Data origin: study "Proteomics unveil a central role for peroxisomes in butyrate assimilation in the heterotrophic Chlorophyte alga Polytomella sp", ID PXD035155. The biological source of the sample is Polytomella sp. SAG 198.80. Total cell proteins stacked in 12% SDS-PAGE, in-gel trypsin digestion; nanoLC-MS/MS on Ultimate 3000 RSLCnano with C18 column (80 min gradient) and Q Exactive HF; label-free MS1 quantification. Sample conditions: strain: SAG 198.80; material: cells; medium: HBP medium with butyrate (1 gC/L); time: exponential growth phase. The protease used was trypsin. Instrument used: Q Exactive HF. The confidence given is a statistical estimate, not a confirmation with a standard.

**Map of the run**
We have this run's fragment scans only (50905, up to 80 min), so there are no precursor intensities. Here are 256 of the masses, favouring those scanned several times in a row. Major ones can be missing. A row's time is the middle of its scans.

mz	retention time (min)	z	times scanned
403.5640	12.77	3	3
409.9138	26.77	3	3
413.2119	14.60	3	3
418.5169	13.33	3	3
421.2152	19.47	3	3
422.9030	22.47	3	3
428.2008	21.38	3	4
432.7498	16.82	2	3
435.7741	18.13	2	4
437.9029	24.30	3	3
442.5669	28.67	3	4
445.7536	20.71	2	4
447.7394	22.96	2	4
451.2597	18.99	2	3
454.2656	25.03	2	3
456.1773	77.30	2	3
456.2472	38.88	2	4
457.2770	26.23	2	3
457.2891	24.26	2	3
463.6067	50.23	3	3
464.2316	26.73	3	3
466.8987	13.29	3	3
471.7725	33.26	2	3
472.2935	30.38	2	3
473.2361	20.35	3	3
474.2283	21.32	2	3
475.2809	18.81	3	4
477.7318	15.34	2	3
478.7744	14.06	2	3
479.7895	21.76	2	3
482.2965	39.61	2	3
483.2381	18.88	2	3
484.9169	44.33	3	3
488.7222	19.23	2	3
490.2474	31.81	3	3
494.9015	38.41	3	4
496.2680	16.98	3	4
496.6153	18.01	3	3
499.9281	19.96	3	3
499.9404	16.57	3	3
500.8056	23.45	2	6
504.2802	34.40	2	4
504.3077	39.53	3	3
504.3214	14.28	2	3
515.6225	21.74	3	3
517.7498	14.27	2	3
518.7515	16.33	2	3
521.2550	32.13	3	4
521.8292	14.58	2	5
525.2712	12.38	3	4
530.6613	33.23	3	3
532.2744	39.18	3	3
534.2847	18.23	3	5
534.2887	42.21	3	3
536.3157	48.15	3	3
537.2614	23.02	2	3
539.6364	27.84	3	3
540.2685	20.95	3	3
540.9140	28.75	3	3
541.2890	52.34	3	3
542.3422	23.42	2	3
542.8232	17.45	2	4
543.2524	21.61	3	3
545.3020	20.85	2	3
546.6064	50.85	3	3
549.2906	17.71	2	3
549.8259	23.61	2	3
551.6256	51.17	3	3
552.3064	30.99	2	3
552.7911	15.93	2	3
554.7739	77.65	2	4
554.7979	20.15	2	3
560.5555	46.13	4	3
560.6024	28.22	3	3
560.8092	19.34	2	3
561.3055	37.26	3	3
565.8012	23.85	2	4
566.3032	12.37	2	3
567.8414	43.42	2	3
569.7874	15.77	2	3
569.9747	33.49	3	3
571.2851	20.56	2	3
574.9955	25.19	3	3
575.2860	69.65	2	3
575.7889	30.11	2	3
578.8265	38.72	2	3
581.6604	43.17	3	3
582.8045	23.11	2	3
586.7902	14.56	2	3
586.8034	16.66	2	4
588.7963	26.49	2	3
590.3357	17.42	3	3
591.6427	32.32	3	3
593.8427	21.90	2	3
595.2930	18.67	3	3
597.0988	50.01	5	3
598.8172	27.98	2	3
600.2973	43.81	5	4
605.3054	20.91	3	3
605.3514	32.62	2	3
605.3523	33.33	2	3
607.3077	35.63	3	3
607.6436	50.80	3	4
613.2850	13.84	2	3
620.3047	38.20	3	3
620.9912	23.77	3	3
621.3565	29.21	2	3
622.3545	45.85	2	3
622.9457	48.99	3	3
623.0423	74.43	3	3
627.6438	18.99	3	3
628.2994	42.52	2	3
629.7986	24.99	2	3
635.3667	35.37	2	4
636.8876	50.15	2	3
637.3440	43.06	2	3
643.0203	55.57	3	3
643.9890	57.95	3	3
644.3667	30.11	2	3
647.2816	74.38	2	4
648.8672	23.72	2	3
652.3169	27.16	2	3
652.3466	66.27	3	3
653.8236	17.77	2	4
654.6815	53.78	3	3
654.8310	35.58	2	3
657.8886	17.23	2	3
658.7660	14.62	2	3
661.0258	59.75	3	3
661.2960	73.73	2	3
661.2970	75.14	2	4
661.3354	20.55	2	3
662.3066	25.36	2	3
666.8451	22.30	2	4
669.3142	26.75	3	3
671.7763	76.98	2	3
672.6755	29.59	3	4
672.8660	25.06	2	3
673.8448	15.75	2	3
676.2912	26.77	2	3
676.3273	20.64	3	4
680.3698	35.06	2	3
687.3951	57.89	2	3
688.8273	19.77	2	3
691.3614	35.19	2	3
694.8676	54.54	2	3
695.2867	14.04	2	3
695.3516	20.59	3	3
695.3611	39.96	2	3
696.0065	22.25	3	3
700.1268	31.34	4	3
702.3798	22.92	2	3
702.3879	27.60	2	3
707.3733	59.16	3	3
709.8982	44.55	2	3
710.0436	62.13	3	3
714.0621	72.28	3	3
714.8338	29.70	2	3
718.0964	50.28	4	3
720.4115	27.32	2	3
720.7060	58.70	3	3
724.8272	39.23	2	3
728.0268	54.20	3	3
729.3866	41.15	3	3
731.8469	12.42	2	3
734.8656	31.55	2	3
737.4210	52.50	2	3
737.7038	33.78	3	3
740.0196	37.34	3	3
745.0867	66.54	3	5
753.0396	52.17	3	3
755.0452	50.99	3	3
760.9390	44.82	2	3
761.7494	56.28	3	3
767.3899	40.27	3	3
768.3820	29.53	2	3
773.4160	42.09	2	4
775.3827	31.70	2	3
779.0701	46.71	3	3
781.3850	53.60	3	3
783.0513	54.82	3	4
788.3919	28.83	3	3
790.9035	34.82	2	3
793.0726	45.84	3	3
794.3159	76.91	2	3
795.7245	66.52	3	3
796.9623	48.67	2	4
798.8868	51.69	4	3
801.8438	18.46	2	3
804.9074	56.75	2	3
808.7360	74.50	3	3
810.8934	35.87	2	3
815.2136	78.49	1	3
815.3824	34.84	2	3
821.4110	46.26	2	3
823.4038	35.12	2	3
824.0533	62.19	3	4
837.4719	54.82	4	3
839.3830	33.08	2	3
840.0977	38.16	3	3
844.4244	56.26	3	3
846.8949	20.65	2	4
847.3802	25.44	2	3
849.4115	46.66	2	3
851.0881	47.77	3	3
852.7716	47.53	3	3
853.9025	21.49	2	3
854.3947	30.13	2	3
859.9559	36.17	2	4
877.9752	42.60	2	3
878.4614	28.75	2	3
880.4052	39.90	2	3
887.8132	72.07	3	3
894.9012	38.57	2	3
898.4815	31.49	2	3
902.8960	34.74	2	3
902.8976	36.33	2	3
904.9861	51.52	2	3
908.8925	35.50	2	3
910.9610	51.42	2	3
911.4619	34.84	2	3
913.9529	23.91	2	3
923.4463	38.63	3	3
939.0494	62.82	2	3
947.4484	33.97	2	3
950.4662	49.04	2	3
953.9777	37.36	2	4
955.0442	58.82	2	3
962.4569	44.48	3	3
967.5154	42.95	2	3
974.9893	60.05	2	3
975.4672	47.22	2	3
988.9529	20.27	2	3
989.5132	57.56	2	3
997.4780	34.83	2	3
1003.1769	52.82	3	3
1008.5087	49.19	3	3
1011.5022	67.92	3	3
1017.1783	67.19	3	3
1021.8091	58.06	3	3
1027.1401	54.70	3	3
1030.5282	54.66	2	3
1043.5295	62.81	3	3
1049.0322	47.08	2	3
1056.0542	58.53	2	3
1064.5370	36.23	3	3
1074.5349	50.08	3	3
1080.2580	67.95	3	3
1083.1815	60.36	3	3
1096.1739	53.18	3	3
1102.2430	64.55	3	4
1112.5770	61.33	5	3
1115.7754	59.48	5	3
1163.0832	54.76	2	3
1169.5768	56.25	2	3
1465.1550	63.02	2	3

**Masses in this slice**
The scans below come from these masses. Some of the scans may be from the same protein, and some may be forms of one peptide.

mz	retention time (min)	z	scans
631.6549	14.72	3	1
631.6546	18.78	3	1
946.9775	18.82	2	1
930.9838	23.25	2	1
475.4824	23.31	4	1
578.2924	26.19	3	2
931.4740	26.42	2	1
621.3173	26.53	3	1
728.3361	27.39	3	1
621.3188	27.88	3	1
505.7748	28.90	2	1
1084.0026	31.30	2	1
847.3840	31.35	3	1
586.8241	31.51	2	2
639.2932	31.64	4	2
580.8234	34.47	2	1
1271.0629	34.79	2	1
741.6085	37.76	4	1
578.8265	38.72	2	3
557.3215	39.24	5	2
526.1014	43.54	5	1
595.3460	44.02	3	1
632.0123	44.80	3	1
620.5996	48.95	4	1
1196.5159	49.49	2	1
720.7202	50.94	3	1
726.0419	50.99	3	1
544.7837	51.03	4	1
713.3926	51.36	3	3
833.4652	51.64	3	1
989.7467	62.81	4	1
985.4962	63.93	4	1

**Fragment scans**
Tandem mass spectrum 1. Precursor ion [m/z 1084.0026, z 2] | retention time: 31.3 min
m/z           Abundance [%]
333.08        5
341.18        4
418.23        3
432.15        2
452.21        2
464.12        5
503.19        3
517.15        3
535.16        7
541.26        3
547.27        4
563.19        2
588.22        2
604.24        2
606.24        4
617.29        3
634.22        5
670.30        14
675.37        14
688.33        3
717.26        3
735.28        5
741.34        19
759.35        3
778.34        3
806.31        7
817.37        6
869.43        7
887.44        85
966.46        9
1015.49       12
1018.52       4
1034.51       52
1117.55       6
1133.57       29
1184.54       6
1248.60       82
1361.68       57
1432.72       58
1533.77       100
Fragment assignments:
y4	418.23
y5 +E	547.27
y6 +K	675.37
y8 +PD	887.44
y9 +F	1034.51
y10 +V	1133.57
y11 +D	1248.60
y12 +I	1361.68
y13 +A	1432.72
y14 +T	1533.77
b5	535.16
b6 +V	634.22
b7 +T	735.28
b8 +A	806.31
y8-H2O	869.43
b5-H2O	517.15
b7-H2O	717.26
a6	606.24
internal-GC(cam)D	333.08
internal-PDK	341.18
internal-GC(cam)DV	432.15
internal-MGC(cam)D	464.12
internal-PDKEAE	670.30
Putative peptide: AMGC(cam)DVTAIDVFPDKEAEAK - confident, 99%
Source protein: Enoyl reductase (ER) domain-containing protein (PPAR00522_LOCUS15430, A0A7S0VAU5, Polytomella parva)

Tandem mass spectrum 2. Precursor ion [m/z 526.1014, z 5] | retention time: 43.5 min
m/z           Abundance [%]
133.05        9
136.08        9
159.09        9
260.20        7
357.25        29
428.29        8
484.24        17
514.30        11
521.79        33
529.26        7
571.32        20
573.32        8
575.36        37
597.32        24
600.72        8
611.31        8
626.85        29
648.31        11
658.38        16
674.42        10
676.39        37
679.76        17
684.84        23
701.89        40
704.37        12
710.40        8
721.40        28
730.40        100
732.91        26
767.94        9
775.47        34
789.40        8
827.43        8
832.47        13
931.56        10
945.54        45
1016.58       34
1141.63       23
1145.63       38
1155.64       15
Fragment assignments:
y2 +LK	260.20
y3 +P	357.25
y4 +A	428.29
y5 +F	575.36
y6 +V	674.42
y7 +T	775.47
y9 +GV	931.56
b11	1141.63
b11++	571.32
b13++ +PL	676.39
Putative peptide: VPPTLKPEHAAPLLC(cam)AGVTVFAPLK - probable, 90%
Source protein: Enoyl reductase (ER) domain-containing protein (PPAR00522_LOCUS15430, A0A7S0VAU5, Polytomella parva)

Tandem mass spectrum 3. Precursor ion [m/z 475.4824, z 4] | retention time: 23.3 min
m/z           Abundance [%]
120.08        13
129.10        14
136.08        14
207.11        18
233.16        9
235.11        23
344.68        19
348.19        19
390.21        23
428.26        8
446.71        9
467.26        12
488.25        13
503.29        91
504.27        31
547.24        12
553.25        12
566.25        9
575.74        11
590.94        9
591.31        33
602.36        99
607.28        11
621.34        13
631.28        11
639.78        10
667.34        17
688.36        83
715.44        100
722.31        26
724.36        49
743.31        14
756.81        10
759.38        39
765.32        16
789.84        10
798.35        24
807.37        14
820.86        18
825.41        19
Fragment assignments: nothing assigned
Putative peptide: none found

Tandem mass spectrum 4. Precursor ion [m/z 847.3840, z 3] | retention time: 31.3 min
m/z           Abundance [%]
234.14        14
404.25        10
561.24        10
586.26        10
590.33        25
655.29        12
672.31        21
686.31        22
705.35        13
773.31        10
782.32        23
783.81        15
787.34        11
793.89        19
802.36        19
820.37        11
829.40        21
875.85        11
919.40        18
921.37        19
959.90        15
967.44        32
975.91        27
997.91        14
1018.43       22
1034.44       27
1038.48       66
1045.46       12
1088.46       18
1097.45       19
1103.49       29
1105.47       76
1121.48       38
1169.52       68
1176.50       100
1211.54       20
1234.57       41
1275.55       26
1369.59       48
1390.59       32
Fragment assignments:
y2 +SK	234.14
y4 +GI	404.25
y5 +W	590.33
y6 +D	705.35
y7 +D	820.37
y8 +F	967.44
y9 +A	1038.48
y10 +M	1169.52
y16++	959.90
b8	919.40
b10 +SD	1121.48
b10++	561.24
b11 +L	1234.57
b12++ +H	686.31
b14++ +MA	787.34
b17++ +FDD	975.91
b19++ +WG	1097.45
y7-H2O	802.36
b19-H2O++	1088.46
Putative peptide: VTHNGLC(cam)HSDLHMAFDDWGISK - confident, 99%
Source protein: Enoyl reductase (ER) domain-containing protein (PPAR00522_LOCUS15430, A0A7S0VAU5, Polytomella parva)

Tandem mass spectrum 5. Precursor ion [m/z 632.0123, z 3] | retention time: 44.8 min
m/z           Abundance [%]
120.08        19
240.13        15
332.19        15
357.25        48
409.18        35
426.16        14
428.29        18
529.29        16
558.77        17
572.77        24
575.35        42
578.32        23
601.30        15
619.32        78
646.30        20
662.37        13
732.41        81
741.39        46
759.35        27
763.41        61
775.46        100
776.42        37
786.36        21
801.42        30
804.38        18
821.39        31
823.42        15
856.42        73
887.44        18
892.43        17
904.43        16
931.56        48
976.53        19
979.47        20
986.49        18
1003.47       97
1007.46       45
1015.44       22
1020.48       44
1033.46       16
Against scan 2, the neutral mass is about 732.46 Da lighter. The peaks in common include scan 2's y3, y4, y5, y7 and y9. Moved by the same mass: scan 2's b11 to 409.18 (b4 here).
Fragment assignments:
y3 +PLK	357.25
y4 +A	428.29
y5 +F	575.35
y7 +TV	775.46
y9 +GV	931.56
b4	409.18
b6 +PL	619.32
b7 +L	732.41
b8 +C(cam)	892.43
b10 +AG	1020.48
b6-H2O	601.30
internal-AAP	240.13
F immonium	120.08
Putative peptide: EHAAPLLC(cam)AGVTVFAPLK - confident, 99%
Source protein: Enoyl reductase (ER) domain-containing protein (PPAR00522_LOCUS15430, A0A7S0VAU5, Polytomella parva)

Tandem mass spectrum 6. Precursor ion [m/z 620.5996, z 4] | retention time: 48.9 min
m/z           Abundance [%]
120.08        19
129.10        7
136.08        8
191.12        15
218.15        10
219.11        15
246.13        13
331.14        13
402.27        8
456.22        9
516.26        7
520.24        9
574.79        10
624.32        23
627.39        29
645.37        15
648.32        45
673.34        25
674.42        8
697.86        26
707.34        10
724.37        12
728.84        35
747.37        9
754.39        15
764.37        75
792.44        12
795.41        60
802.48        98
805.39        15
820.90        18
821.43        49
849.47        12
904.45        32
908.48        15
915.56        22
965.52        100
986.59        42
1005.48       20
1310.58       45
Fragment assignments:
y6	674.42
y8 +GA	802.48
y9 +I	915.56
y10 +A	986.59
b8++	456.22
b12++	648.32
b13++ +V	697.86
y1-H2O	129.10
b11-H2O++	574.79
F immonium	120.08
Putative peptide: FPFVPGHEVVGEVVAIGASVKNVK - probable, 90%
Source protein: Enoyl reductase (ER) domain-containing protein (PPAR00522_LOCUS15430, A0A7S0VAU5, Polytomella parva)

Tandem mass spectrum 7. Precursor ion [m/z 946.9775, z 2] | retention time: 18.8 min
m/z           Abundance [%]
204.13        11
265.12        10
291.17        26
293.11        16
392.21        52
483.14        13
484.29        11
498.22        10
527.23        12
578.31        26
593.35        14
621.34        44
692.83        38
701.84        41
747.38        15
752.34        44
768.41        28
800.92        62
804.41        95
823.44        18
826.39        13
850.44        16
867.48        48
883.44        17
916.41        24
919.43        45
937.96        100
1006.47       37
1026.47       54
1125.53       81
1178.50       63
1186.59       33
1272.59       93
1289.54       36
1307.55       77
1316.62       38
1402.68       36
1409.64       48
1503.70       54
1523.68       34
Fragment assignments:
y2 +GK	204.13
y3 +S	291.17
y4 +T	392.21
y6 +SV	578.31
y9 +TW(diox)E	1026.47
y10 +V	1125.53
y11 +F	1272.59
y12 +H	1409.64
y13 +N	1523.68
y15++ +GA	826.39
b5	484.29
b6 +H	621.34
b7 +F	768.41
b8 +V	867.48
b10 +TW(diox)	1186.59
b12 +ES	1402.68
b12++	701.84
b8-NH3	850.44
b12-H2O++	692.83
a6	593.35
precursor-H2O++	937.96
Putative peptide: KLGANHFVTW(diox)ESVTSGK - probable, 85%
Source protein: Enoyl reductase (ER) domain-containing protein (PPAR00522_LOCUS15430, A0A7S0VAU5, Polytomella parva)

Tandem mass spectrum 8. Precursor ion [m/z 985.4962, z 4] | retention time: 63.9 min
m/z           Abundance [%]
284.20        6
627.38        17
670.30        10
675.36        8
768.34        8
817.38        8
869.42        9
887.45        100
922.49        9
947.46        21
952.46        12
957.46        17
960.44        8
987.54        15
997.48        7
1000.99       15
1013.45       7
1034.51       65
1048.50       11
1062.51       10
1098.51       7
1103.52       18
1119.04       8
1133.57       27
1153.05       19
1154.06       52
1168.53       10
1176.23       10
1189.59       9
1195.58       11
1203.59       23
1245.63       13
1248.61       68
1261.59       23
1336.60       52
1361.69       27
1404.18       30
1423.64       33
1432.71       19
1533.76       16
Compared with scan 1, the neutral mass is about 1771.97 Da heavier. The peaks in common include that scan's y6, y8, y9, y10, y11, y12, y13 and y14.
Fragment assignments:
y6	675.36
y8 +PD	887.45
y9 +F	1034.51
y10 +V	1133.57
y11 +D	1248.61
y12 +I	1361.69
y13 +A	1432.71
y14 +T	1533.76
y19++	1048.50
y23++	1261.59
b3 +VAI	284.20
b19++	922.49
b23++	1154.06
b24++ +V	1203.59
y8-H2O	869.42
b25-NH3++	1245.63
internal-PDKEAE	670.30
Putative peptide: VAIMGVGGLGHLAIQFAHAMGC(cam)DVTAIDVFPDKEAEAK - probable, 90%
Source protein: Enoyl reductase (ER) domain-containing protein (PPAR00522_LOCUS15430, A0A7S0VAU5, Polytomella parva)

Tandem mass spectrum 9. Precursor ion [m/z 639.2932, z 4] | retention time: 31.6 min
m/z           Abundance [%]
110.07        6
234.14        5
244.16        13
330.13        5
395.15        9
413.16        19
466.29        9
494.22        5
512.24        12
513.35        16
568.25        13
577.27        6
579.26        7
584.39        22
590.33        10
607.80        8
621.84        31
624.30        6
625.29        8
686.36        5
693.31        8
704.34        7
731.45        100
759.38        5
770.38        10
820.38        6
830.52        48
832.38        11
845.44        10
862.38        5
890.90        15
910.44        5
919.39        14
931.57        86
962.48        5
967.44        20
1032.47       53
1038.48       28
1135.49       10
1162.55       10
Fragment assignments:
y2 +SK	234.14
y5 +WGI	590.33
y7 +DD	820.38
y8 +F	967.44
y9 +A	1038.48
y13+++	512.24
b10	1135.49
b10++	568.25
b12++ +LH	693.31
H immonium	110.07
Putative peptide: VTHNGLC(pam)HSDLHMAFDDWGISK - unlikely, 35%
Source protein: Enoyl reductase (ER) domain-containing protein (PPAR00522_LOCUS15430, A0A7S0VAU5, Polytomella parva), if the peptide is right

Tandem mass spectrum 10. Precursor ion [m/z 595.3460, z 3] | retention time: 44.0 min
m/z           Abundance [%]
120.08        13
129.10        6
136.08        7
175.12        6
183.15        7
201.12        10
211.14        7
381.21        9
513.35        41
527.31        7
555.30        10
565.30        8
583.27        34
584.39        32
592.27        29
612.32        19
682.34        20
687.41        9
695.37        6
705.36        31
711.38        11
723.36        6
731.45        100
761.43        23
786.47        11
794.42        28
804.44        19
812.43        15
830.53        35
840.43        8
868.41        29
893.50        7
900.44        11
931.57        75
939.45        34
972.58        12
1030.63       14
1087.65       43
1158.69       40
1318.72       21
Fragment assignments:
y1 +R	175.12
y4 +PLK	513.35
y5 +A	584.39
y6 +F	731.45
y7 +V	830.53
y8 +T	931.57
y9 +V	1030.63
y10 +G	1087.65
y11 +A	1158.69
y12 +C(cam)	1318.72
internal-PL-CO	183.15
internal-VT	201.12
internal-PL	211.14
internal-PLLC(cam)AG	612.32
F immonium	120.08
Putative peptide: AAPLLC(cam)AGVTVFAPLKR - confident, 99%
Source protein: Enoyl reductase (ER) domain-containing protein (PPAR00522_LOCUS15430, A0A7S0VAU5, Polytomella parva)

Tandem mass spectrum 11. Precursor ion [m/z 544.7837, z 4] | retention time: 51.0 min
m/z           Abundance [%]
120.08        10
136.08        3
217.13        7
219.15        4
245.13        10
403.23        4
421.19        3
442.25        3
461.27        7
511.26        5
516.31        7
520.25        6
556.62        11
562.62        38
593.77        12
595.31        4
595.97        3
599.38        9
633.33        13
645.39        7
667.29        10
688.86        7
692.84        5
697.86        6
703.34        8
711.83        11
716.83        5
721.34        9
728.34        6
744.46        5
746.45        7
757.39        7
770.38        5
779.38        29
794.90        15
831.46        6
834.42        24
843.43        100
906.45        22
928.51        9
Fragment assignments:
y5	461.27
y7 +AI	645.39
y8 +V	744.46
y14++	697.86
y15+++ +H	511.26
y16++ +G	794.90
y17++ +P	843.43
y17+++	562.62
b2 +FP	245.13
b12++	667.29
b13++ +V	716.83
y14-H2O++	688.86
y15-H2O++	757.39
y17-H2O++	834.42
b11-H2O++	593.77
a2	217.13
F immonium	120.08
Putative peptide: FPFVPGHEVVGEVVAIGASVK and a potassium ion in place of a proton (+37.956 Da), position not fixed by the fragments - possible, 40%
Source protein: Enoyl reductase (ER) domain-containing protein (PPAR00522_LOCUS15430, A0A7S0VAU5, Polytomella parva), if the peptide is right

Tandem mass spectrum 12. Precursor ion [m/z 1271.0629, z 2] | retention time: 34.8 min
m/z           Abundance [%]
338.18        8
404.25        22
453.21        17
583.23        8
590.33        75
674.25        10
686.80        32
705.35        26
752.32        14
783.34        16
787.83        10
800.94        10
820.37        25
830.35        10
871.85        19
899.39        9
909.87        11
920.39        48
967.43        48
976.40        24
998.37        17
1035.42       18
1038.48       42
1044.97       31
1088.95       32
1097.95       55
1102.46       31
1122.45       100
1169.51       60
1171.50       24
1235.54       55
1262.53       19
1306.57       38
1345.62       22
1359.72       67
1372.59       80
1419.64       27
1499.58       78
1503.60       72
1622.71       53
Relative to scan 4, the neutral mass is about 0.98 Da heavier. Shared peaks include scan 4's y4, y5, y6, y7, y8, y9 and y10. Moved by the same mass, divided by the ion's charge: that scan's b8 to 920.39, b10 to 1122.45, b11 to 1235.54, b12++ to 686.80, b14++ to 787.83.
Fragment assignments:
y4	404.25
y5 +W	590.33
y6 +D	705.35
y7 +D	820.37
y8 +F	967.43
y9 +A	1038.48
y10 +M	1169.51
y11 +H	1306.57
y12 +L	1419.64
y18++	1044.97
y19++ +N(deam)	1102.46
b3 +VTH	338.18
b4 +N(deam)	453.21
b7 +GLC(cam)	783.34
b8 +H	920.39
b10 +SD	1122.45
b11 +L	1235.54
b12 +H	1372.59
b12++	686.80
b13 +M	1503.60
b13++	752.32
b14++ +A	787.83
b17++ +FDD	976.40
b19++ +WG	1097.95
b16-H2O++	909.87
b19-H2O++	1088.95
precursor-NH3++	1262.53
Putative peptide: VTHN(deam)GLC(cam)HSDLHMAFDDWGISK - confident, 99%
Source protein: Enoyl reductase (ER) domain-containing protein (PPAR00522_LOCUS15430, A0A7S0VAU5, Polytomella parva)

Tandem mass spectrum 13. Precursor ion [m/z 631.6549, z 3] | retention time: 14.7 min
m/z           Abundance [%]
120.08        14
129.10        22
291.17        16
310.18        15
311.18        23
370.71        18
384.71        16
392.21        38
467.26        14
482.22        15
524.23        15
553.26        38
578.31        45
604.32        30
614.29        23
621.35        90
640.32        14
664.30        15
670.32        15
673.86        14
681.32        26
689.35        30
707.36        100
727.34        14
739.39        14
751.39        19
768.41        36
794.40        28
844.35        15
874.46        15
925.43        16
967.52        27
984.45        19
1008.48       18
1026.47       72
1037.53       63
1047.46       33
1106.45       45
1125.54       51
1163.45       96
The same neutral mass as scan 7, at another charge, but 4 min earlier. The peaks in common include that scan's b6, b7, y3, y4, y6, y9 and y10.
Fragment assignments:
y3 +SGK	291.17
y4 +T	392.21
y6 +SV	578.31
y7 +E	707.36
y8 +W(diox)	925.43
y9 +T	1026.47
y10 +V	1125.54
b6	621.35
b6++	311.18
b7 +F	768.41
b7++	384.71
y1-H2O	129.10
y7-H2O	689.35
b5-NH3	467.26
b6-NH3	604.32
F immonium	120.08
Putative peptide: KLGANHFVTW(diox)ESVTSGK - probable, 90%
Source protein: Enoyl reductase (ER) domain-containing protein (PPAR00522_LOCUS15430, A0A7S0VAU5, Polytomella parva)

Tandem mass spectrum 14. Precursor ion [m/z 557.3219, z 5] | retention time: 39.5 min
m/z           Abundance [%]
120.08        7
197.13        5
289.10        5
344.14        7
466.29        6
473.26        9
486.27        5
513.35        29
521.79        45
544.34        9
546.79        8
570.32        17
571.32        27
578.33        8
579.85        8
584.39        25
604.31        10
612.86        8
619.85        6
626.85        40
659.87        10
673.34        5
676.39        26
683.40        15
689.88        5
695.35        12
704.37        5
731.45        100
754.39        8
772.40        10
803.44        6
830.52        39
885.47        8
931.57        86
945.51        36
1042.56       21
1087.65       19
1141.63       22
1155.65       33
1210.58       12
Against scan 2, this peptide measures about 156.10 Da heavier. Recurring here: that scan's b11, b11++ and b13++. Moved by the same mass: that scan's y3 to 513.35 (y4 here), y4 to 584.39 (y5 here), y5 to 731.45 (y6 here), y6 to 830.52 (y7 here), y7 to 931.57 (y8 here).
Fragment assignments:
y4	513.35
y5 +A	584.39
y6 +F	731.45
y7 +V	830.52
y8 +T	931.57
y8++	466.29
y10 +GV	1087.65
y10++	544.34
y11++ +A	579.85
y12++ +C(cam)	659.87
b2 +VP	197.13
b11	1141.63
b11++	571.32
b12++ +P	619.85
b13++ +L	676.39
internal-C(cam)AG	289.10
F immonium	120.08
Putative peptide: VPPTLKPEHAAPLLC(cam)AGVTVFAPLKR - probable, 90%
Source protein: Enoyl reductase (ER) domain-containing protein (PPAR00522_LOCUS15430, A0A7S0VAU5, Polytomella parva)

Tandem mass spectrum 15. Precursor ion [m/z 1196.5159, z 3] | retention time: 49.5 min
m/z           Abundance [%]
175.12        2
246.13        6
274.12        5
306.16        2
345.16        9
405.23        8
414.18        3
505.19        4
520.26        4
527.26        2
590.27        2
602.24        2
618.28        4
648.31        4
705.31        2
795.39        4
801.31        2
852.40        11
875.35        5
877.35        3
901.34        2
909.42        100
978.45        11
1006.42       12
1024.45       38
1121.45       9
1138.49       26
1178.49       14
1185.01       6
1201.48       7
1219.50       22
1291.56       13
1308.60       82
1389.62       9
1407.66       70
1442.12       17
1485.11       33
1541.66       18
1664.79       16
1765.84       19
Fragment assignments:
y1 +R	175.12
y2 +M	306.16
y3 +V	405.23
y4 +D	520.26
y5 +Q	648.31
y6 +F	795.39
y7 +G	852.40
y8 +G	909.42
y22++	1185.01
y24++ +NV	1291.56
y27++ +GDE	1442.12
b2 +C(cam)L	274.12
b3 +A	345.16
b4 +C(cam)	505.19
b5 +L	618.28
b6 +S	705.31
b8 +GD	877.35
b11 +ENV	1219.50
a2	246.13
Putative peptide: C(cam)LAC(cam)LSGDENVC(cam)EAGYTGSIVLGNNGGFQDVMR with an aluminium ion in place of three protons (+23.958 Da); the site is not settled - probable, 90%
Source protein: Enoyl reductase (ER) domain-containing protein (PPAR00522_LOCUS15430, A0A7S0VAU5, Polytomella parva)

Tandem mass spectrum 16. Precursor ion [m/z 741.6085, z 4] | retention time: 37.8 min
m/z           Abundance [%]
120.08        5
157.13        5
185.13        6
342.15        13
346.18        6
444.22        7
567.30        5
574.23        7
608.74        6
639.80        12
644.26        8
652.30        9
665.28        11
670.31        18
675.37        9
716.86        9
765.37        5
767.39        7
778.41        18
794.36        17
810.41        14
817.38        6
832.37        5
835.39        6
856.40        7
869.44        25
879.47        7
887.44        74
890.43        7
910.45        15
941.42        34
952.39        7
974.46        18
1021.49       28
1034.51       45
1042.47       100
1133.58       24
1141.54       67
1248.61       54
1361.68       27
Relative to scan 1, the neutral mass is about 796.41 Da heavier. Recurring here: scan 1's y6, y8, y9, y10, y11 and y12.
Fragment assignments:
y6	675.37
y8 +PD	887.44
y8++	444.22
y9 +F	1034.51
y10 +V	1133.58
y10++	567.30
y11 +D	1248.61
y12 +I	1361.68
y13++ +A	716.86
y14++ +T	767.39
b2 +LA	185.13
y8-H2O	869.44
y18-NH3++	974.46
a2	157.13
internal-PDKEAE	670.31
F immonium	120.08
Putative peptide: LAIQFAHAM(ox)GC(cam)DVTAIDVFPDKEAEAK - probable, 90%
Source protein: Enoyl reductase (ER) domain-containing protein (PPAR00522_LOCUS15430, A0A7S0VAU5, Polytomella parva)

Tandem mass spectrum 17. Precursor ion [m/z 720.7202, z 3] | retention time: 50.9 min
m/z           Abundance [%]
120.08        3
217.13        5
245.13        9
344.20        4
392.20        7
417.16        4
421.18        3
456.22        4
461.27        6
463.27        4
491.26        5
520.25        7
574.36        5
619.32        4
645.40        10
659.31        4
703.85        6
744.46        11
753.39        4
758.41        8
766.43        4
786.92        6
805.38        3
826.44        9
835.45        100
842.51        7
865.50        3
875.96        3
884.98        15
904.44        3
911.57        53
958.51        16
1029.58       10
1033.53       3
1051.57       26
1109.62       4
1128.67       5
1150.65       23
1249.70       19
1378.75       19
Fragment assignments:
y5	461.27
y6 +I	574.36
y7 +A	645.40
y8 +V	744.46
y11 +GE(na)V	1051.57
y12 +V	1150.65
y13 +V	1249.70
y14 +E	1378.75
y15++ +H	758.41
y16++ +G	786.92
y17++ +P	835.45
y18++ +V	884.98
y19++ +F	958.51
b2 +FP	245.13
b3 +F	392.20
b4 +V	491.26
b8++	456.22
b12++	659.31
y17-H2O++	826.44
y18-H2O++	875.96
a2	217.13
a4	463.27
internal-PFV	344.20
internal-PGHE	421.18
internal-PGHEV	520.25
F immonium	120.08
Putative peptide: FPFVPGHEVVGEVVAIGASVK and a sodium ion in place of a proton (+21.982 Da), position not fixed by the fragments - probable, 90%
Source protein: Enoyl reductase (ER) domain-containing protein (PPAR00522_LOCUS15430, A0A7S0VAU5, Polytomella parva)

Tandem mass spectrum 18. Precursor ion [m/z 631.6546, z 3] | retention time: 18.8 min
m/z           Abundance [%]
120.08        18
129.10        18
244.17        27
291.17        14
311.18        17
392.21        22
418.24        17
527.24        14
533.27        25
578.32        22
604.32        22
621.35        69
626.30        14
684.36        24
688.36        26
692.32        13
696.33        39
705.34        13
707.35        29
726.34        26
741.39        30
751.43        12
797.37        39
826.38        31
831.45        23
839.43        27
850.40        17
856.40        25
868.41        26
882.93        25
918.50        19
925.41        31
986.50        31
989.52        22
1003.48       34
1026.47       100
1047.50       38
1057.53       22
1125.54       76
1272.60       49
The same precursor as scan 13, but 4 min later. Shared peaks include that scan's b6, b6++, y3, y4, y6, y7, y9 and y10.
Fragment assignments:
y3 +SGK	291.17
y4 +T	392.21
y6 +SV	578.32
y7 +E	707.35
y9 +TW(diox)	1026.47
y10 +V	1125.54
y11 +F	1272.60
y12++ +H	705.34
y15++ +GAN	826.38
y16++ +L	882.93
b6	621.35
b6++	311.18
y1-H2O	129.10
y12-H2O++	696.33
b6-NH3	604.32
F immonium	120.08
Putative peptide: KLGANHFVTW(diox)ESVTSGK - probable, 90%
Source protein: Enoyl reductase (ER) domain-containing protein (PPAR00522_LOCUS15430, A0A7S0VAU5, Polytomella parva)

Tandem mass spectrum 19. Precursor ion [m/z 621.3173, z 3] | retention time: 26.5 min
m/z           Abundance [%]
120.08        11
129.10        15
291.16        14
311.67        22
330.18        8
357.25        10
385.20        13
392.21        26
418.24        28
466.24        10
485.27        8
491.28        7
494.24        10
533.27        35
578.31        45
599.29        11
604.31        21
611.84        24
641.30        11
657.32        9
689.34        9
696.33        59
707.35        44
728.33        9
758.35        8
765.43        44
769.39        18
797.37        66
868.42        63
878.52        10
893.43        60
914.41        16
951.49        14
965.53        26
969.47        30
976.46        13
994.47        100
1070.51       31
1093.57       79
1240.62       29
Against scan 7, this peptide measures about 31.01 Da lighter. Shared peaks include scan 7's y3, y4 and y6.
Fragment assignments:
y3 +SGK	291.16
y4 +T	392.21
y5 +V	491.28
y6 +S	578.31
y7 +E	707.35
y8 +W	893.43
y9 +T	994.47
y11 +FV	1240.62
y12++ +H	689.34
b5	485.27
b6++ +H	311.67
b7 +F	769.39
b7++	385.20
y1-H2O	129.10
y9-H2O	976.46
b6-H2O	604.31
b9-H2O	951.49
F immonium	120.08
Putative peptide: KLGAN(deam)HFVTWESVTSGK - probable, 90%
Source protein: Enoyl reductase (ER) domain-containing protein (PPAR00522_LOCUS15430, A0A7S0VAU5, Polytomella parva)

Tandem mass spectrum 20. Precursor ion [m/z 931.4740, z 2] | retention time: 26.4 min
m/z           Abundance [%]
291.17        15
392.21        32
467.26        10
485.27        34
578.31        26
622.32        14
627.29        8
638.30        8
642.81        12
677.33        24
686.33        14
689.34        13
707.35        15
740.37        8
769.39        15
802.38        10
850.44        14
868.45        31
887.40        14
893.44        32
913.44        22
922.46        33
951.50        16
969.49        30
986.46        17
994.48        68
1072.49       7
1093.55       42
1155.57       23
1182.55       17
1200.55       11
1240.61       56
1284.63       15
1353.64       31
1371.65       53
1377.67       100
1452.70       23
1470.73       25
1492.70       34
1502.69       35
The same neutral mass as scan 19, at another charge and at about the same time. Shared peaks include that scan's y3, y4, y6, y7, y8, y9, y11 and y12++.
Fragment assignments:
y3 +SGK	291.17
y4 +T	392.21
y6 +SV	578.31
y7 +E	707.35
y8 +W	893.44
y9 +T	994.48
y10 +V	1093.55
y11 +F	1240.61
y12 +H	1377.67
y12++	689.34
y13 +N(deam)	1492.70
b5	485.27
b6 +H	622.32
b7 +F	769.39
b11	1284.63
b11++	642.81
b12 +S	1371.65
b12++	686.33
b13 +V	1470.73
y15-NH3++	802.38
b5-H2O	467.26
b8-H2O	850.44
b9-H2O	951.50
b12-H2O	1353.64
b12-H2O++	677.33
b13-H2O	1452.70
precursor-H2O++	922.46
Putative peptide: KLGAN(deam)HFVTWESVTSGK - confident, 99%
Source protein: Enoyl reductase (ER) domain-containing protein (PPAR00522_LOCUS15430, A0A7S0VAU5, Polytomella parva)

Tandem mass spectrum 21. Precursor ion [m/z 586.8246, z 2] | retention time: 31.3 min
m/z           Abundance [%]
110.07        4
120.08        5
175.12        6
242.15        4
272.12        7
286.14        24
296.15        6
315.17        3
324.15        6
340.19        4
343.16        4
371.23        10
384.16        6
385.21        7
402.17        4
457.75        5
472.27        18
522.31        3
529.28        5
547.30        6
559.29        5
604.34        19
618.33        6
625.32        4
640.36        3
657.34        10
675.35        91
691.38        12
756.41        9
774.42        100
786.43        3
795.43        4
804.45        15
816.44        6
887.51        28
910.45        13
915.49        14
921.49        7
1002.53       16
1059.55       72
Fragment assignments:
y1 +R	175.12
y4 +GW(ox)I	547.30
y5 +A	618.33
y6 +G	675.35
y7 +V	774.42
y8 +I	887.51
y9 +D	1002.53
y10 +G	1059.55
b3 +IGD	286.14
y3-H2O	472.27
internal-GDIV	385.21
Putative peptide: IGDIVGAGW(ox)IR - likely, 70%
Source protein: Enoyl reductase (ER) domain-containing protein (PPAR00522_LOCUS15430, A0A7S0VAU5, Polytomella parva), if the peptide is right

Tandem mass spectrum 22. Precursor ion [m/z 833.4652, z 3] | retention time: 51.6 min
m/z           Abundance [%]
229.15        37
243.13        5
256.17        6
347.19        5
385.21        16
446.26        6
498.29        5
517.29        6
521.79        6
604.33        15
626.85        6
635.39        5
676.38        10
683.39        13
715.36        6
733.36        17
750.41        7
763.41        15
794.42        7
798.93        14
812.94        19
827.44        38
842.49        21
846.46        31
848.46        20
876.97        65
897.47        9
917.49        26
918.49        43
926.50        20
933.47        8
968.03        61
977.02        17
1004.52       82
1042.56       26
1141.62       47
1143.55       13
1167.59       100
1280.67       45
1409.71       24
Relative to scan 2, this peptide measures about 128.10 Da lighter. The peaks in common include that scan's b11 and b13++. Shifted by that mass: that scan's y3 to 229.15 (y2 here).
Fragment assignments:
y2 +PL	229.15
b11	1141.62
b13++ +PL	676.38
b15++ +LC(cam)	812.94
b16++ +A	848.46
b17++ +G	876.97
b18++ +V	926.50
b19++ +T	977.02
b18-H2O++	917.49
b19-H2O++	968.03
precursor-H2O+++	827.44
Putative peptide: VPPTLKPEHAAPLLC(cam)AGVTVFAPL - probable, 90%
Source protein: Enoyl reductase (ER) domain-containing protein (PPAR00522_LOCUS15430, A0A7S0VAU5, Polytomella parva)

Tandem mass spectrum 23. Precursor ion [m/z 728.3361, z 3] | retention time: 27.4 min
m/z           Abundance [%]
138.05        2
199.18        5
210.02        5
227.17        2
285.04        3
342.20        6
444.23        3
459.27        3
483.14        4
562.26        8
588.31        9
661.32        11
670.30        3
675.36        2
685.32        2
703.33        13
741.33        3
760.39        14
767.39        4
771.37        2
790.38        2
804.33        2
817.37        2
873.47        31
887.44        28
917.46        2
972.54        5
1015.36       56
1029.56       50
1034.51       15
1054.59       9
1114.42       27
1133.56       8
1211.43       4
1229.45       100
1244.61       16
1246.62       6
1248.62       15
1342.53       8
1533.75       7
Relative to scan 1, this peptide measures about 16.00 Da heavier. Shared peaks include scan 1's y6, y8, y9, y10, y11 and y14.
Fragment assignments:
y6	675.36
y7 +D	790.38
y8 +P	887.44
y8++	444.23
y9 +F	1034.51
y10 +V	1133.56
y11 +D	1248.62
y14 +TAI	1533.75
y14++	767.39
Putative peptide: AM(ox)GC(cam)DVTAIDVFPDKEAEAK - probable, 90%
Source protein: Enoyl reductase (ER) domain-containing protein (PPAR00522_LOCUS15430, A0A7S0VAU5, Polytomella parva)

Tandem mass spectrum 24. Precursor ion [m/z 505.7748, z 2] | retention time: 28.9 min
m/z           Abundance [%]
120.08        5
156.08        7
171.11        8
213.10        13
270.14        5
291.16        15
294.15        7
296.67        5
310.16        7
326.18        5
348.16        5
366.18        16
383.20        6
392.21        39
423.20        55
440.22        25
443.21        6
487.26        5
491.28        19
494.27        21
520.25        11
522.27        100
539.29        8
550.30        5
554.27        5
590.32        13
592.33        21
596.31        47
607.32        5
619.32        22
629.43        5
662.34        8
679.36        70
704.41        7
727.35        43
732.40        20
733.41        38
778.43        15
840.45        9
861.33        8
Fragment assignments:
y1 +H	156.08
y2 +G	213.10
y3 +L	326.18
y4 +G	383.20
y5 +G	440.22
y6 +V	539.29
y7 +G	596.31
y8 +M	727.35
b2 +VA	171.11
Putative peptide: VAIMGVGGLGH - confident, 99%
Source protein: Enoyl reductase (ER) domain-containing protein (PPAR00522_LOCUS15430, A0A7S0VAU5, Polytomella parva)

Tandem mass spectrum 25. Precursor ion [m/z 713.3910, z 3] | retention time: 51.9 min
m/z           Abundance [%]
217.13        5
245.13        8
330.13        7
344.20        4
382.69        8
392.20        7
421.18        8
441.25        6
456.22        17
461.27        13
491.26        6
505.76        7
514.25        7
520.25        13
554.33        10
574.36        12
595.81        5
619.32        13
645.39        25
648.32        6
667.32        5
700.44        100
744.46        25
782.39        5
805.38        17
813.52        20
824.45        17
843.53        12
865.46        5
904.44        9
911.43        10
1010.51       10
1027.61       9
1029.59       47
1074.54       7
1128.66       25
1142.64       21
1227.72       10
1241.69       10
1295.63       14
Against scan 17, the neutral mass is about 21.99 Da lighter. The peaks in common include that scan's b2, b3, b4, b8++, y5, y6, y7 and y8. Shifted by that mass, divided by the ion's charge: scan 17's b12++ to 648.32, y11 to 1029.59, y12 to 1128.66, y13 to 1227.72, y17++ to 824.45.
Fragment assignments:
y5	461.27
y6 +I	574.36
y7 +A	645.39
y8 +V	744.46
y9 +V	843.53
y11 +GE	1029.59
y12 +V	1128.66
y13 +V	1227.72
y17++	824.45
b2 +FP	245.13
b3 +F	392.20
b4 +V	491.26
b7 +PGH	782.39
b8 +E	911.43
b8++	456.22
b9 +V	1010.51
b9++	505.76
b12 +VGE	1295.63
b12++	648.32
a2	217.13
internal-PFV	344.20
internal-PGHE	421.18
internal-PFVP	441.25
internal-PGHEV	520.25
internal-PGHEVV	619.32
Putative peptide: FPFVPGHEVVGEVVAIGASVK - confident, 99%
Source protein: Enoyl reductase (ER) domain-containing protein (PPAR00522_LOCUS15430, A0A7S0VAU5, Polytomella parva)

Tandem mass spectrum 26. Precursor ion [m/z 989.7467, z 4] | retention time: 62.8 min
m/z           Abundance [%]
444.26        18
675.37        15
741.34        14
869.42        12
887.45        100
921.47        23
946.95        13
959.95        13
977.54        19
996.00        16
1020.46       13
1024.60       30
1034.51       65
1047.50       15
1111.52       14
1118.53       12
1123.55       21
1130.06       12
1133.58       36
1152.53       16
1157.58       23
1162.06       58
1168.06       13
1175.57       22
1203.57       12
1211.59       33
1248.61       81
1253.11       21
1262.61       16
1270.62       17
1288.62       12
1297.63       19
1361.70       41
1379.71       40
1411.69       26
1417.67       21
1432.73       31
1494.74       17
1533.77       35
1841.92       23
Fragment assignments:
y6	675.37
y8 +PD	887.45
y9 +F	1034.51
y10 +V	1133.58
y11 +D	1248.61
y12 +I	1361.70
y13 +A	1432.73
y14 +T	1533.77
y21++	1152.53
y26++	1417.67
y32+++	1123.55
y34+++ +GV	1175.57
b20++	996.00
b23++ +GC(cam)D	1162.06
b24++ +V	1211.59
b26++ +TA	1297.63
b28++ +ID	1411.69
b35+++	1203.57
b25-H2O++	1253.11
b26-H2O++	1288.62
Putative peptide: VAIM(ox)GVGGLGHLAIQFAHAMGC(cam)DVTAIDVFPDKEAEAK at M+1 - likely, 80%; else VAIMGVGGLGHLAIQFAHAM(ox)GC(cam)DVTAIDVFPDKEAEAK at M+1 - unlikely, 5%
Source protein: Enoyl reductase (ER) domain-containing protein (PPAR00522_LOCUS15430, A0A7S0VAU5, Polytomella parva)

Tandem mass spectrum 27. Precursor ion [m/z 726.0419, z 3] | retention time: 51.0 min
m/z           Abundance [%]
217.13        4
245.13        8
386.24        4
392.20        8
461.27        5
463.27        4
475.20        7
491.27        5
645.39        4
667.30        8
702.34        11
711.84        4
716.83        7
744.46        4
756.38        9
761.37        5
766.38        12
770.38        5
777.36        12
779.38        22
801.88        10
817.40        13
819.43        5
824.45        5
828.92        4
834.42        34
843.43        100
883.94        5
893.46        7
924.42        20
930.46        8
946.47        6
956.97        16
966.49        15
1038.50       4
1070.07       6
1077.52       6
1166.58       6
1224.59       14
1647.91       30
Fragment assignments:
y5	461.27
y7 +AI	645.39
y8 +V	744.46
y17++	843.43
y19++ +FV	966.49
b2 +FP	245.13
b3 +F	392.20
b4 +V	491.27
b8++	475.20
b12++	667.30
b13++ +V	716.83
b14++ +V	766.38
b15++ +A	801.88
y4-H2O	386.24
y17-H2O++	834.42
b19-H2O++	956.97
a2	217.13
a4	463.27
Putative peptide: FPFVPGHEVVGEVVAIGASVK with a calcium ion in place of two protons (+37.947 Da); the site is not settled - possible, 40%
Source protein: Enoyl reductase (ER) domain-containing protein (PPAR00522_LOCUS15430, A0A7S0VAU5, Polytomella parva), if the peptide is right

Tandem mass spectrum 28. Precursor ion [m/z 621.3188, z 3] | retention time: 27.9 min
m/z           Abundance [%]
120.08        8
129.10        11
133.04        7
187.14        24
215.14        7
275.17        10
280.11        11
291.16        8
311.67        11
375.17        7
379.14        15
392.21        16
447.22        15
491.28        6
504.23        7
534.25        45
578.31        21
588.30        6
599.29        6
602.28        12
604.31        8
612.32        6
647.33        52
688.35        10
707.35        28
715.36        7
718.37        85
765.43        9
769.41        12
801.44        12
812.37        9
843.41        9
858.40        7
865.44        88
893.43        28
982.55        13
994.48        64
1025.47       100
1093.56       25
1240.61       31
The same neutral mass as scan 20, at another charge. The peaks in common include scan 20's y3, y4, y6, y7, y8, y9, y10 and y11.
Fragment assignments:
y3 +SGK	291.16
y4 +T	392.21
y5 +V	491.28
y6 +S	578.31
y7 +E	707.35
y8 +W	893.43
y8++	447.22
y9 +T	994.48
y10 +V	1093.56
y11 +F	1240.61
b6++	311.67
b7 +F	769.41
y1-H2O	129.10
b6-H2O	604.31
F immonium	120.08
Putative peptide: KLGAN(deam)HFVTWESVTSGK - probable, 85%
Source protein: Enoyl reductase (ER) domain-containing protein (PPAR00522_LOCUS15430, A0A7S0VAU5, Polytomella parva)

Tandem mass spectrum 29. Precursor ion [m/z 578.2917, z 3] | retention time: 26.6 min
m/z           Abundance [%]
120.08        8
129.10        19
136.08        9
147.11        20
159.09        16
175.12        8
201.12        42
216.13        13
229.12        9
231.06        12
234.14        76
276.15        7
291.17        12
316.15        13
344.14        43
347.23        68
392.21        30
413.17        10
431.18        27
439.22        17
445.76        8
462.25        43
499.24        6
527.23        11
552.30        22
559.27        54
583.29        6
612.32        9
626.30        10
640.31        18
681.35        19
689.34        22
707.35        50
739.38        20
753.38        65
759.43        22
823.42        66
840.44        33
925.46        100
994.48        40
Against scan 19, the neutral mass is about 129.08 Da lighter. Recurring here: that scan's y3, y4, y7, y9 and y12++. Shifted by that mass: scan 19's b7 to 640.31 (b6 here).
Fragment assignments:
y1 +K	147.11
y3 +SG	291.17
y4 +T	392.21
y7 +ESV	707.35
y9 +TW	994.48
y12++ +HFV	689.34
b6	640.31
b7 +V	739.38
b8 +T	840.44
y1-H2O	129.10
a6	612.32
internal-ESV	316.15
F immonium	120.08
W immonium	159.09
Putative peptide: LGANHFVTWESVTSGK - confident, 99%
Source protein: Enoyl reductase (ER) domain-containing protein (PPAR00522_LOCUS15430, A0A7S0VAU5, Polytomella parva)

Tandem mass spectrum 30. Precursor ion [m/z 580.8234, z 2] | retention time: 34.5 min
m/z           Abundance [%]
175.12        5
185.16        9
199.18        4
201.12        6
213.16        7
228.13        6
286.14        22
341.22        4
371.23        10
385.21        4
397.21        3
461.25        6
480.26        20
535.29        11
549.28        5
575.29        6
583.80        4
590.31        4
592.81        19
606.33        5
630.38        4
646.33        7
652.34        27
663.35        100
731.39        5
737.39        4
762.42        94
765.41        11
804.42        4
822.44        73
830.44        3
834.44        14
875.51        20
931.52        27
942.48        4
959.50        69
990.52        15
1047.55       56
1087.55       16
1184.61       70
Fragment assignments:
y1 +R	175.12
y4 +GW(kyn)I	535.29
y5 +A	606.33
y6 +G	663.35
y7 +V	762.42
y8 +I	875.51
y9 +D	990.52
y10 +G	1047.55
b3 +IGD	286.14
y3-NH3	461.25
y6-NH3	646.33
internal-IV-CO	185.16
internal-IV	213.16
internal-VGA	228.13
internal-IVGA	341.22
internal-GDIV	385.21
Putative peptide: IGDIVGAGW(kyn)IR - probable, 85%
Source protein: Enoyl reductase (ER) domain-containing protein (PPAR00522_LOCUS15430, A0A7S0VAU5, Polytomella parva)

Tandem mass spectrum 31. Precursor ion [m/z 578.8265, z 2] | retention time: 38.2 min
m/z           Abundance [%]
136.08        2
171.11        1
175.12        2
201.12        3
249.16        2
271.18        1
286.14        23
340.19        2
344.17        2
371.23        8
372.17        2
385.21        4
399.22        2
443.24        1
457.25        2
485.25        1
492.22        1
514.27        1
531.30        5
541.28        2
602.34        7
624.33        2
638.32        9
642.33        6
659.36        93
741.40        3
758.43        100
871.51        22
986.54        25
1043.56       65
Relative to scan 30, the neutral mass is about 3.99 Da lighter. Shared peaks include scan 30's b3 and y1. Moved by the same mass: scan 30's y4 to 531.30, y5 to 602.34, y6 to 659.36, y7 to 758.43, y8 to 871.51.
Fragment assignments:
y1 +R	175.12
y4 +GWI	531.30
y5 +A	602.34
y6 +G	659.36
y7 +V	758.43
y8 +I	871.51
y9 +D	986.54
y10 +G	1043.56
b2 +IG	171.11
b3 +D	286.14
b4 +I	399.22
y2-NH3	271.18
y3-NH3	457.25
y4-NH3	514.27
y6-NH3	642.33
y7-NH3	741.40
a4	371.23
internal-GAGW	372.17
internal-GDIV	385.21
Putative peptide: IGDIVGAGWIR - confident, 99%
Source protein: Enoyl reductase (ER) domain-containing protein (PPAR00522_LOCUS15430, A0A7S0VAU5, Polytomella parva)

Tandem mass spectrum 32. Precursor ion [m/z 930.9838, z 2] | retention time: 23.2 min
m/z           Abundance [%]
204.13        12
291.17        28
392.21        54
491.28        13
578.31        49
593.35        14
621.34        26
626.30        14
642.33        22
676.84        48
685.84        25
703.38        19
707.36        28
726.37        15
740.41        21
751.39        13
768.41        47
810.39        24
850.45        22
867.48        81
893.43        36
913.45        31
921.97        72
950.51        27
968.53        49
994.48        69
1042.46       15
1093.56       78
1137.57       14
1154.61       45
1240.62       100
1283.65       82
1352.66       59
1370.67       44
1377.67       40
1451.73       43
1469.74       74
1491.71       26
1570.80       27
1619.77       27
Compared with scan 19, this peptide measures about 0.98 Da lighter. The peaks in common include that scan's y3, y4, y5, y6, y7, y8, y9 and y11. Moved by the same mass: scan 19's b7 to 768.41.
Fragment assignments:
y2 +GK	204.13
y3 +S	291.17
y4 +T	392.21
y5 +V	491.28
y6 +S	578.31
y7 +E	707.36
y8 +W	893.43
y9 +T	994.48
y10 +V	1093.56
y11 +F	1240.62
y12 +H	1377.67
y13 +N	1491.71
y15 +GA	1619.77
y15++	810.39
b6	621.34
b7 +F	768.41
b8 +V	867.48
b9 +T	968.53
b10 +W	1154.61
b11 +E	1283.65
b11++	642.33
b12 +S	1370.67
b12++	685.84
b13 +V	1469.74
b14 +T	1570.80
b7-NH3	751.39
b8-NH3	850.45
b9-H2O	950.51
b10-NH3	1137.57
b12-H2O	1352.66
b12-H2O++	676.84
b13-H2O	1451.73
b13-H2O++	726.37
a6	593.35
a7	740.41
precursor-H2O++	921.97
Putative peptide: KLGANHFVTWESVTSGK - confident, 99%
Source protein: Enoyl reductase (ER) domain-containing protein (PPAR00522_LOCUS15430, A0A7S0VAU5, Polytomella parva)

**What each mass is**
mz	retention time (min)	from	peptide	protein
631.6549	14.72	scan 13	KLGANHFVTW(diox)ESVTSGK	Enoyl reductase (ER) domain-containing protein (A0A7S0VAU5)
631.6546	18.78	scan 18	KLGANHFVTW(diox)ESVTSGK	Enoyl reductase (ER) domain-containing protein (A0A7S0VAU5)
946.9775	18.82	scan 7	KLGANHFVTW(diox)ESVTSGK	Enoyl reductase (ER) domain-containing protein (A0A7S0VAU5)
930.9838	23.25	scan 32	KLGANHFVTWESVTSGK	Enoyl reductase (ER) domain-containing protein (A0A7S0VAU5)
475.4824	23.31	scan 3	not assigned	-
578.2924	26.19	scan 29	LGANHFVTWESVTSGK	Enoyl reductase (ER) domain-containing protein (A0A7S0VAU5)
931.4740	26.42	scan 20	KLGAN(deam)HFVTWESVTSGK	Enoyl reductase (ER) domain-containing protein (A0A7S0VAU5)
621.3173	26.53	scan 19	KLGAN(deam)HFVTWESVTSGK	Enoyl reductase (ER) domain-containing protein (A0A7S0VAU5)
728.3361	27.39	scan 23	AM(ox)GC(cam)DVTAIDVFPDKEAEAK	Enoyl reductase (ER) domain-containing protein (A0A7S0VAU5)
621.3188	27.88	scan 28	KLGAN(deam)HFVTWESVTSGK	Enoyl reductase (ER) domain-containing protein (A0A7S0VAU5)
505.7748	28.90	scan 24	VAIMGVGGLGH	Enoyl reductase (ER) domain-containing protein (A0A7S0VAU5)
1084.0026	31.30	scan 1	AMGC(cam)DVTAIDVFPDKEAEAK	Enoyl reductase (ER) domain-containing protein (A0A7S0VAU5)
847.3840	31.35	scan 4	VTHNGLC(cam)HSDLHMAFDDWGISK	Enoyl reductase (ER) domain-containing protein (A0A7S0VAU5)
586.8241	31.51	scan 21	IGDIVGAGW(ox)IR (uncertain)	Enoyl reductase (ER) domain-containing protein (A0A7S0VAU5), if the peptide is right
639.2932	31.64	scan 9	VTHNGLC(pam)HSDLHMAFDDWGISK (only a guess)	Enoyl reductase (ER) domain-containing protein (A0A7S0VAU5), if the peptide is right
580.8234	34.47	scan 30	IGDIVGAGW(kyn)IR	Enoyl reductase (ER) domain-containing protein (A0A7S0VAU5)
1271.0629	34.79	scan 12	VTHN(deam)GLC(cam)HSDLHMAFDDWGISK	Enoyl reductase (ER) domain-containing protein (A0A7S0VAU5)
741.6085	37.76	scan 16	LAIQFAHAM(ox)GC(cam)DVTAIDVFPDKEAEAK	Enoyl reductase (ER) domain-containing protein (A0A7S0VAU5)
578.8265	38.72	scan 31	IGDIVGAGWIR	Enoyl reductase (ER) domain-containing protein (A0A7S0VAU5)
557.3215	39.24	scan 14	VPPTLKPEHAAPLLC(cam)AGVTVFAPLKR	Enoyl reductase (ER) domain-containing protein (A0A7S0VAU5)
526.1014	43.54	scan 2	VPPTLKPEHAAPLLC(cam)AGVTVFAPLK	Enoyl reductase (ER) domain-containing protein (A0A7S0VAU5)
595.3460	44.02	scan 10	AAPLLC(cam)AGVTVFAPLKR	Enoyl reductase (ER) domain-containing protein (A0A7S0VAU5)
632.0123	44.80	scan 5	EHAAPLLC(cam)AGVTVFAPLK	Enoyl reductase (ER) domain-containing protein (A0A7S0VAU5)
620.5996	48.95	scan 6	FPFVPGHEVVGEVVAIGASVKNVK	Enoyl reductase (ER) domain-containing protein (A0A7S0VAU5)
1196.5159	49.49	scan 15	C(cam)LAC(cam)LSGDENVC(cam)EAGYTGSIVLGNNGGFQDVMR with an aluminium ion in place of three protons (+23.958 Da); the site is not settled	Enoyl reductase (ER) domain-containing protein (A0A7S0VAU5)
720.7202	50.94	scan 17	FPFVPGHEVVGEVVAIGASVK with a sodium ion in place of a proton (+21.982 Da); the site is not settled	Enoyl reductase (ER) domain-containing protein (A0A7S0VAU5)
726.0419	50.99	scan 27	FPFVPGHEVVGEVVAIGASVK plus a calcium ion in place of two protons (+37.947 Da), site not determined (only a guess)	Enoyl reductase (ER) domain-containing protein (A0A7S0VAU5), if the peptide is right
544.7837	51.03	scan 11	FPFVPGHEVVGEVVAIGASVK + a potassium ion in place of a proton (+37.956 Da) (site open) (only a guess)	Enoyl reductase (ER) domain-containing protein (A0A7S0VAU5), if the peptide is right
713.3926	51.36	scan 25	FPFVPGHEVVGEVVAIGASVK	Enoyl reductase (ER) domain-containing protein (A0A7S0VAU5)
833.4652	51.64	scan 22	VPPTLKPEHAAPLLC(cam)AGVTVFAPL	Enoyl reductase (ER) domain-containing protein (A0A7S0VAU5)
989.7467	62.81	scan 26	VAIM(ox)GVGGLGHLAIQFAHAMGC(cam)DVTAIDVFPDKEAEAK at M+1 (site uncertain)	Enoyl reductase (ER) domain-containing protein (A0A7S0VAU5)
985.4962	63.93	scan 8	VAIMGVGGLGHLAIQFAHAMGC(cam)DVTAIDVFPDKEAEAK	Enoyl reductase (ER) domain-containing protein (A0A7S0VAU5)

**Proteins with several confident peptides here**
- Scans 1, 2, 4, 5, 6, 7, 8, 10, 12, 13, 14, 15, 16, 17, 18, 19, 20, 22, 23, 24, 25, 26, 28, 29, 30, 31 and 32: 16 peptides of Enoyl reductase (ER) domain-containing protein (PPAR00522_LOCUS15430, A0A7S0VAU5, Polytomella parva). These scans cover residues 115-171, 177-209, 218-243 and 252-306 of its 425 residues. Scans 9, 11, 21 and 27 may belong here too.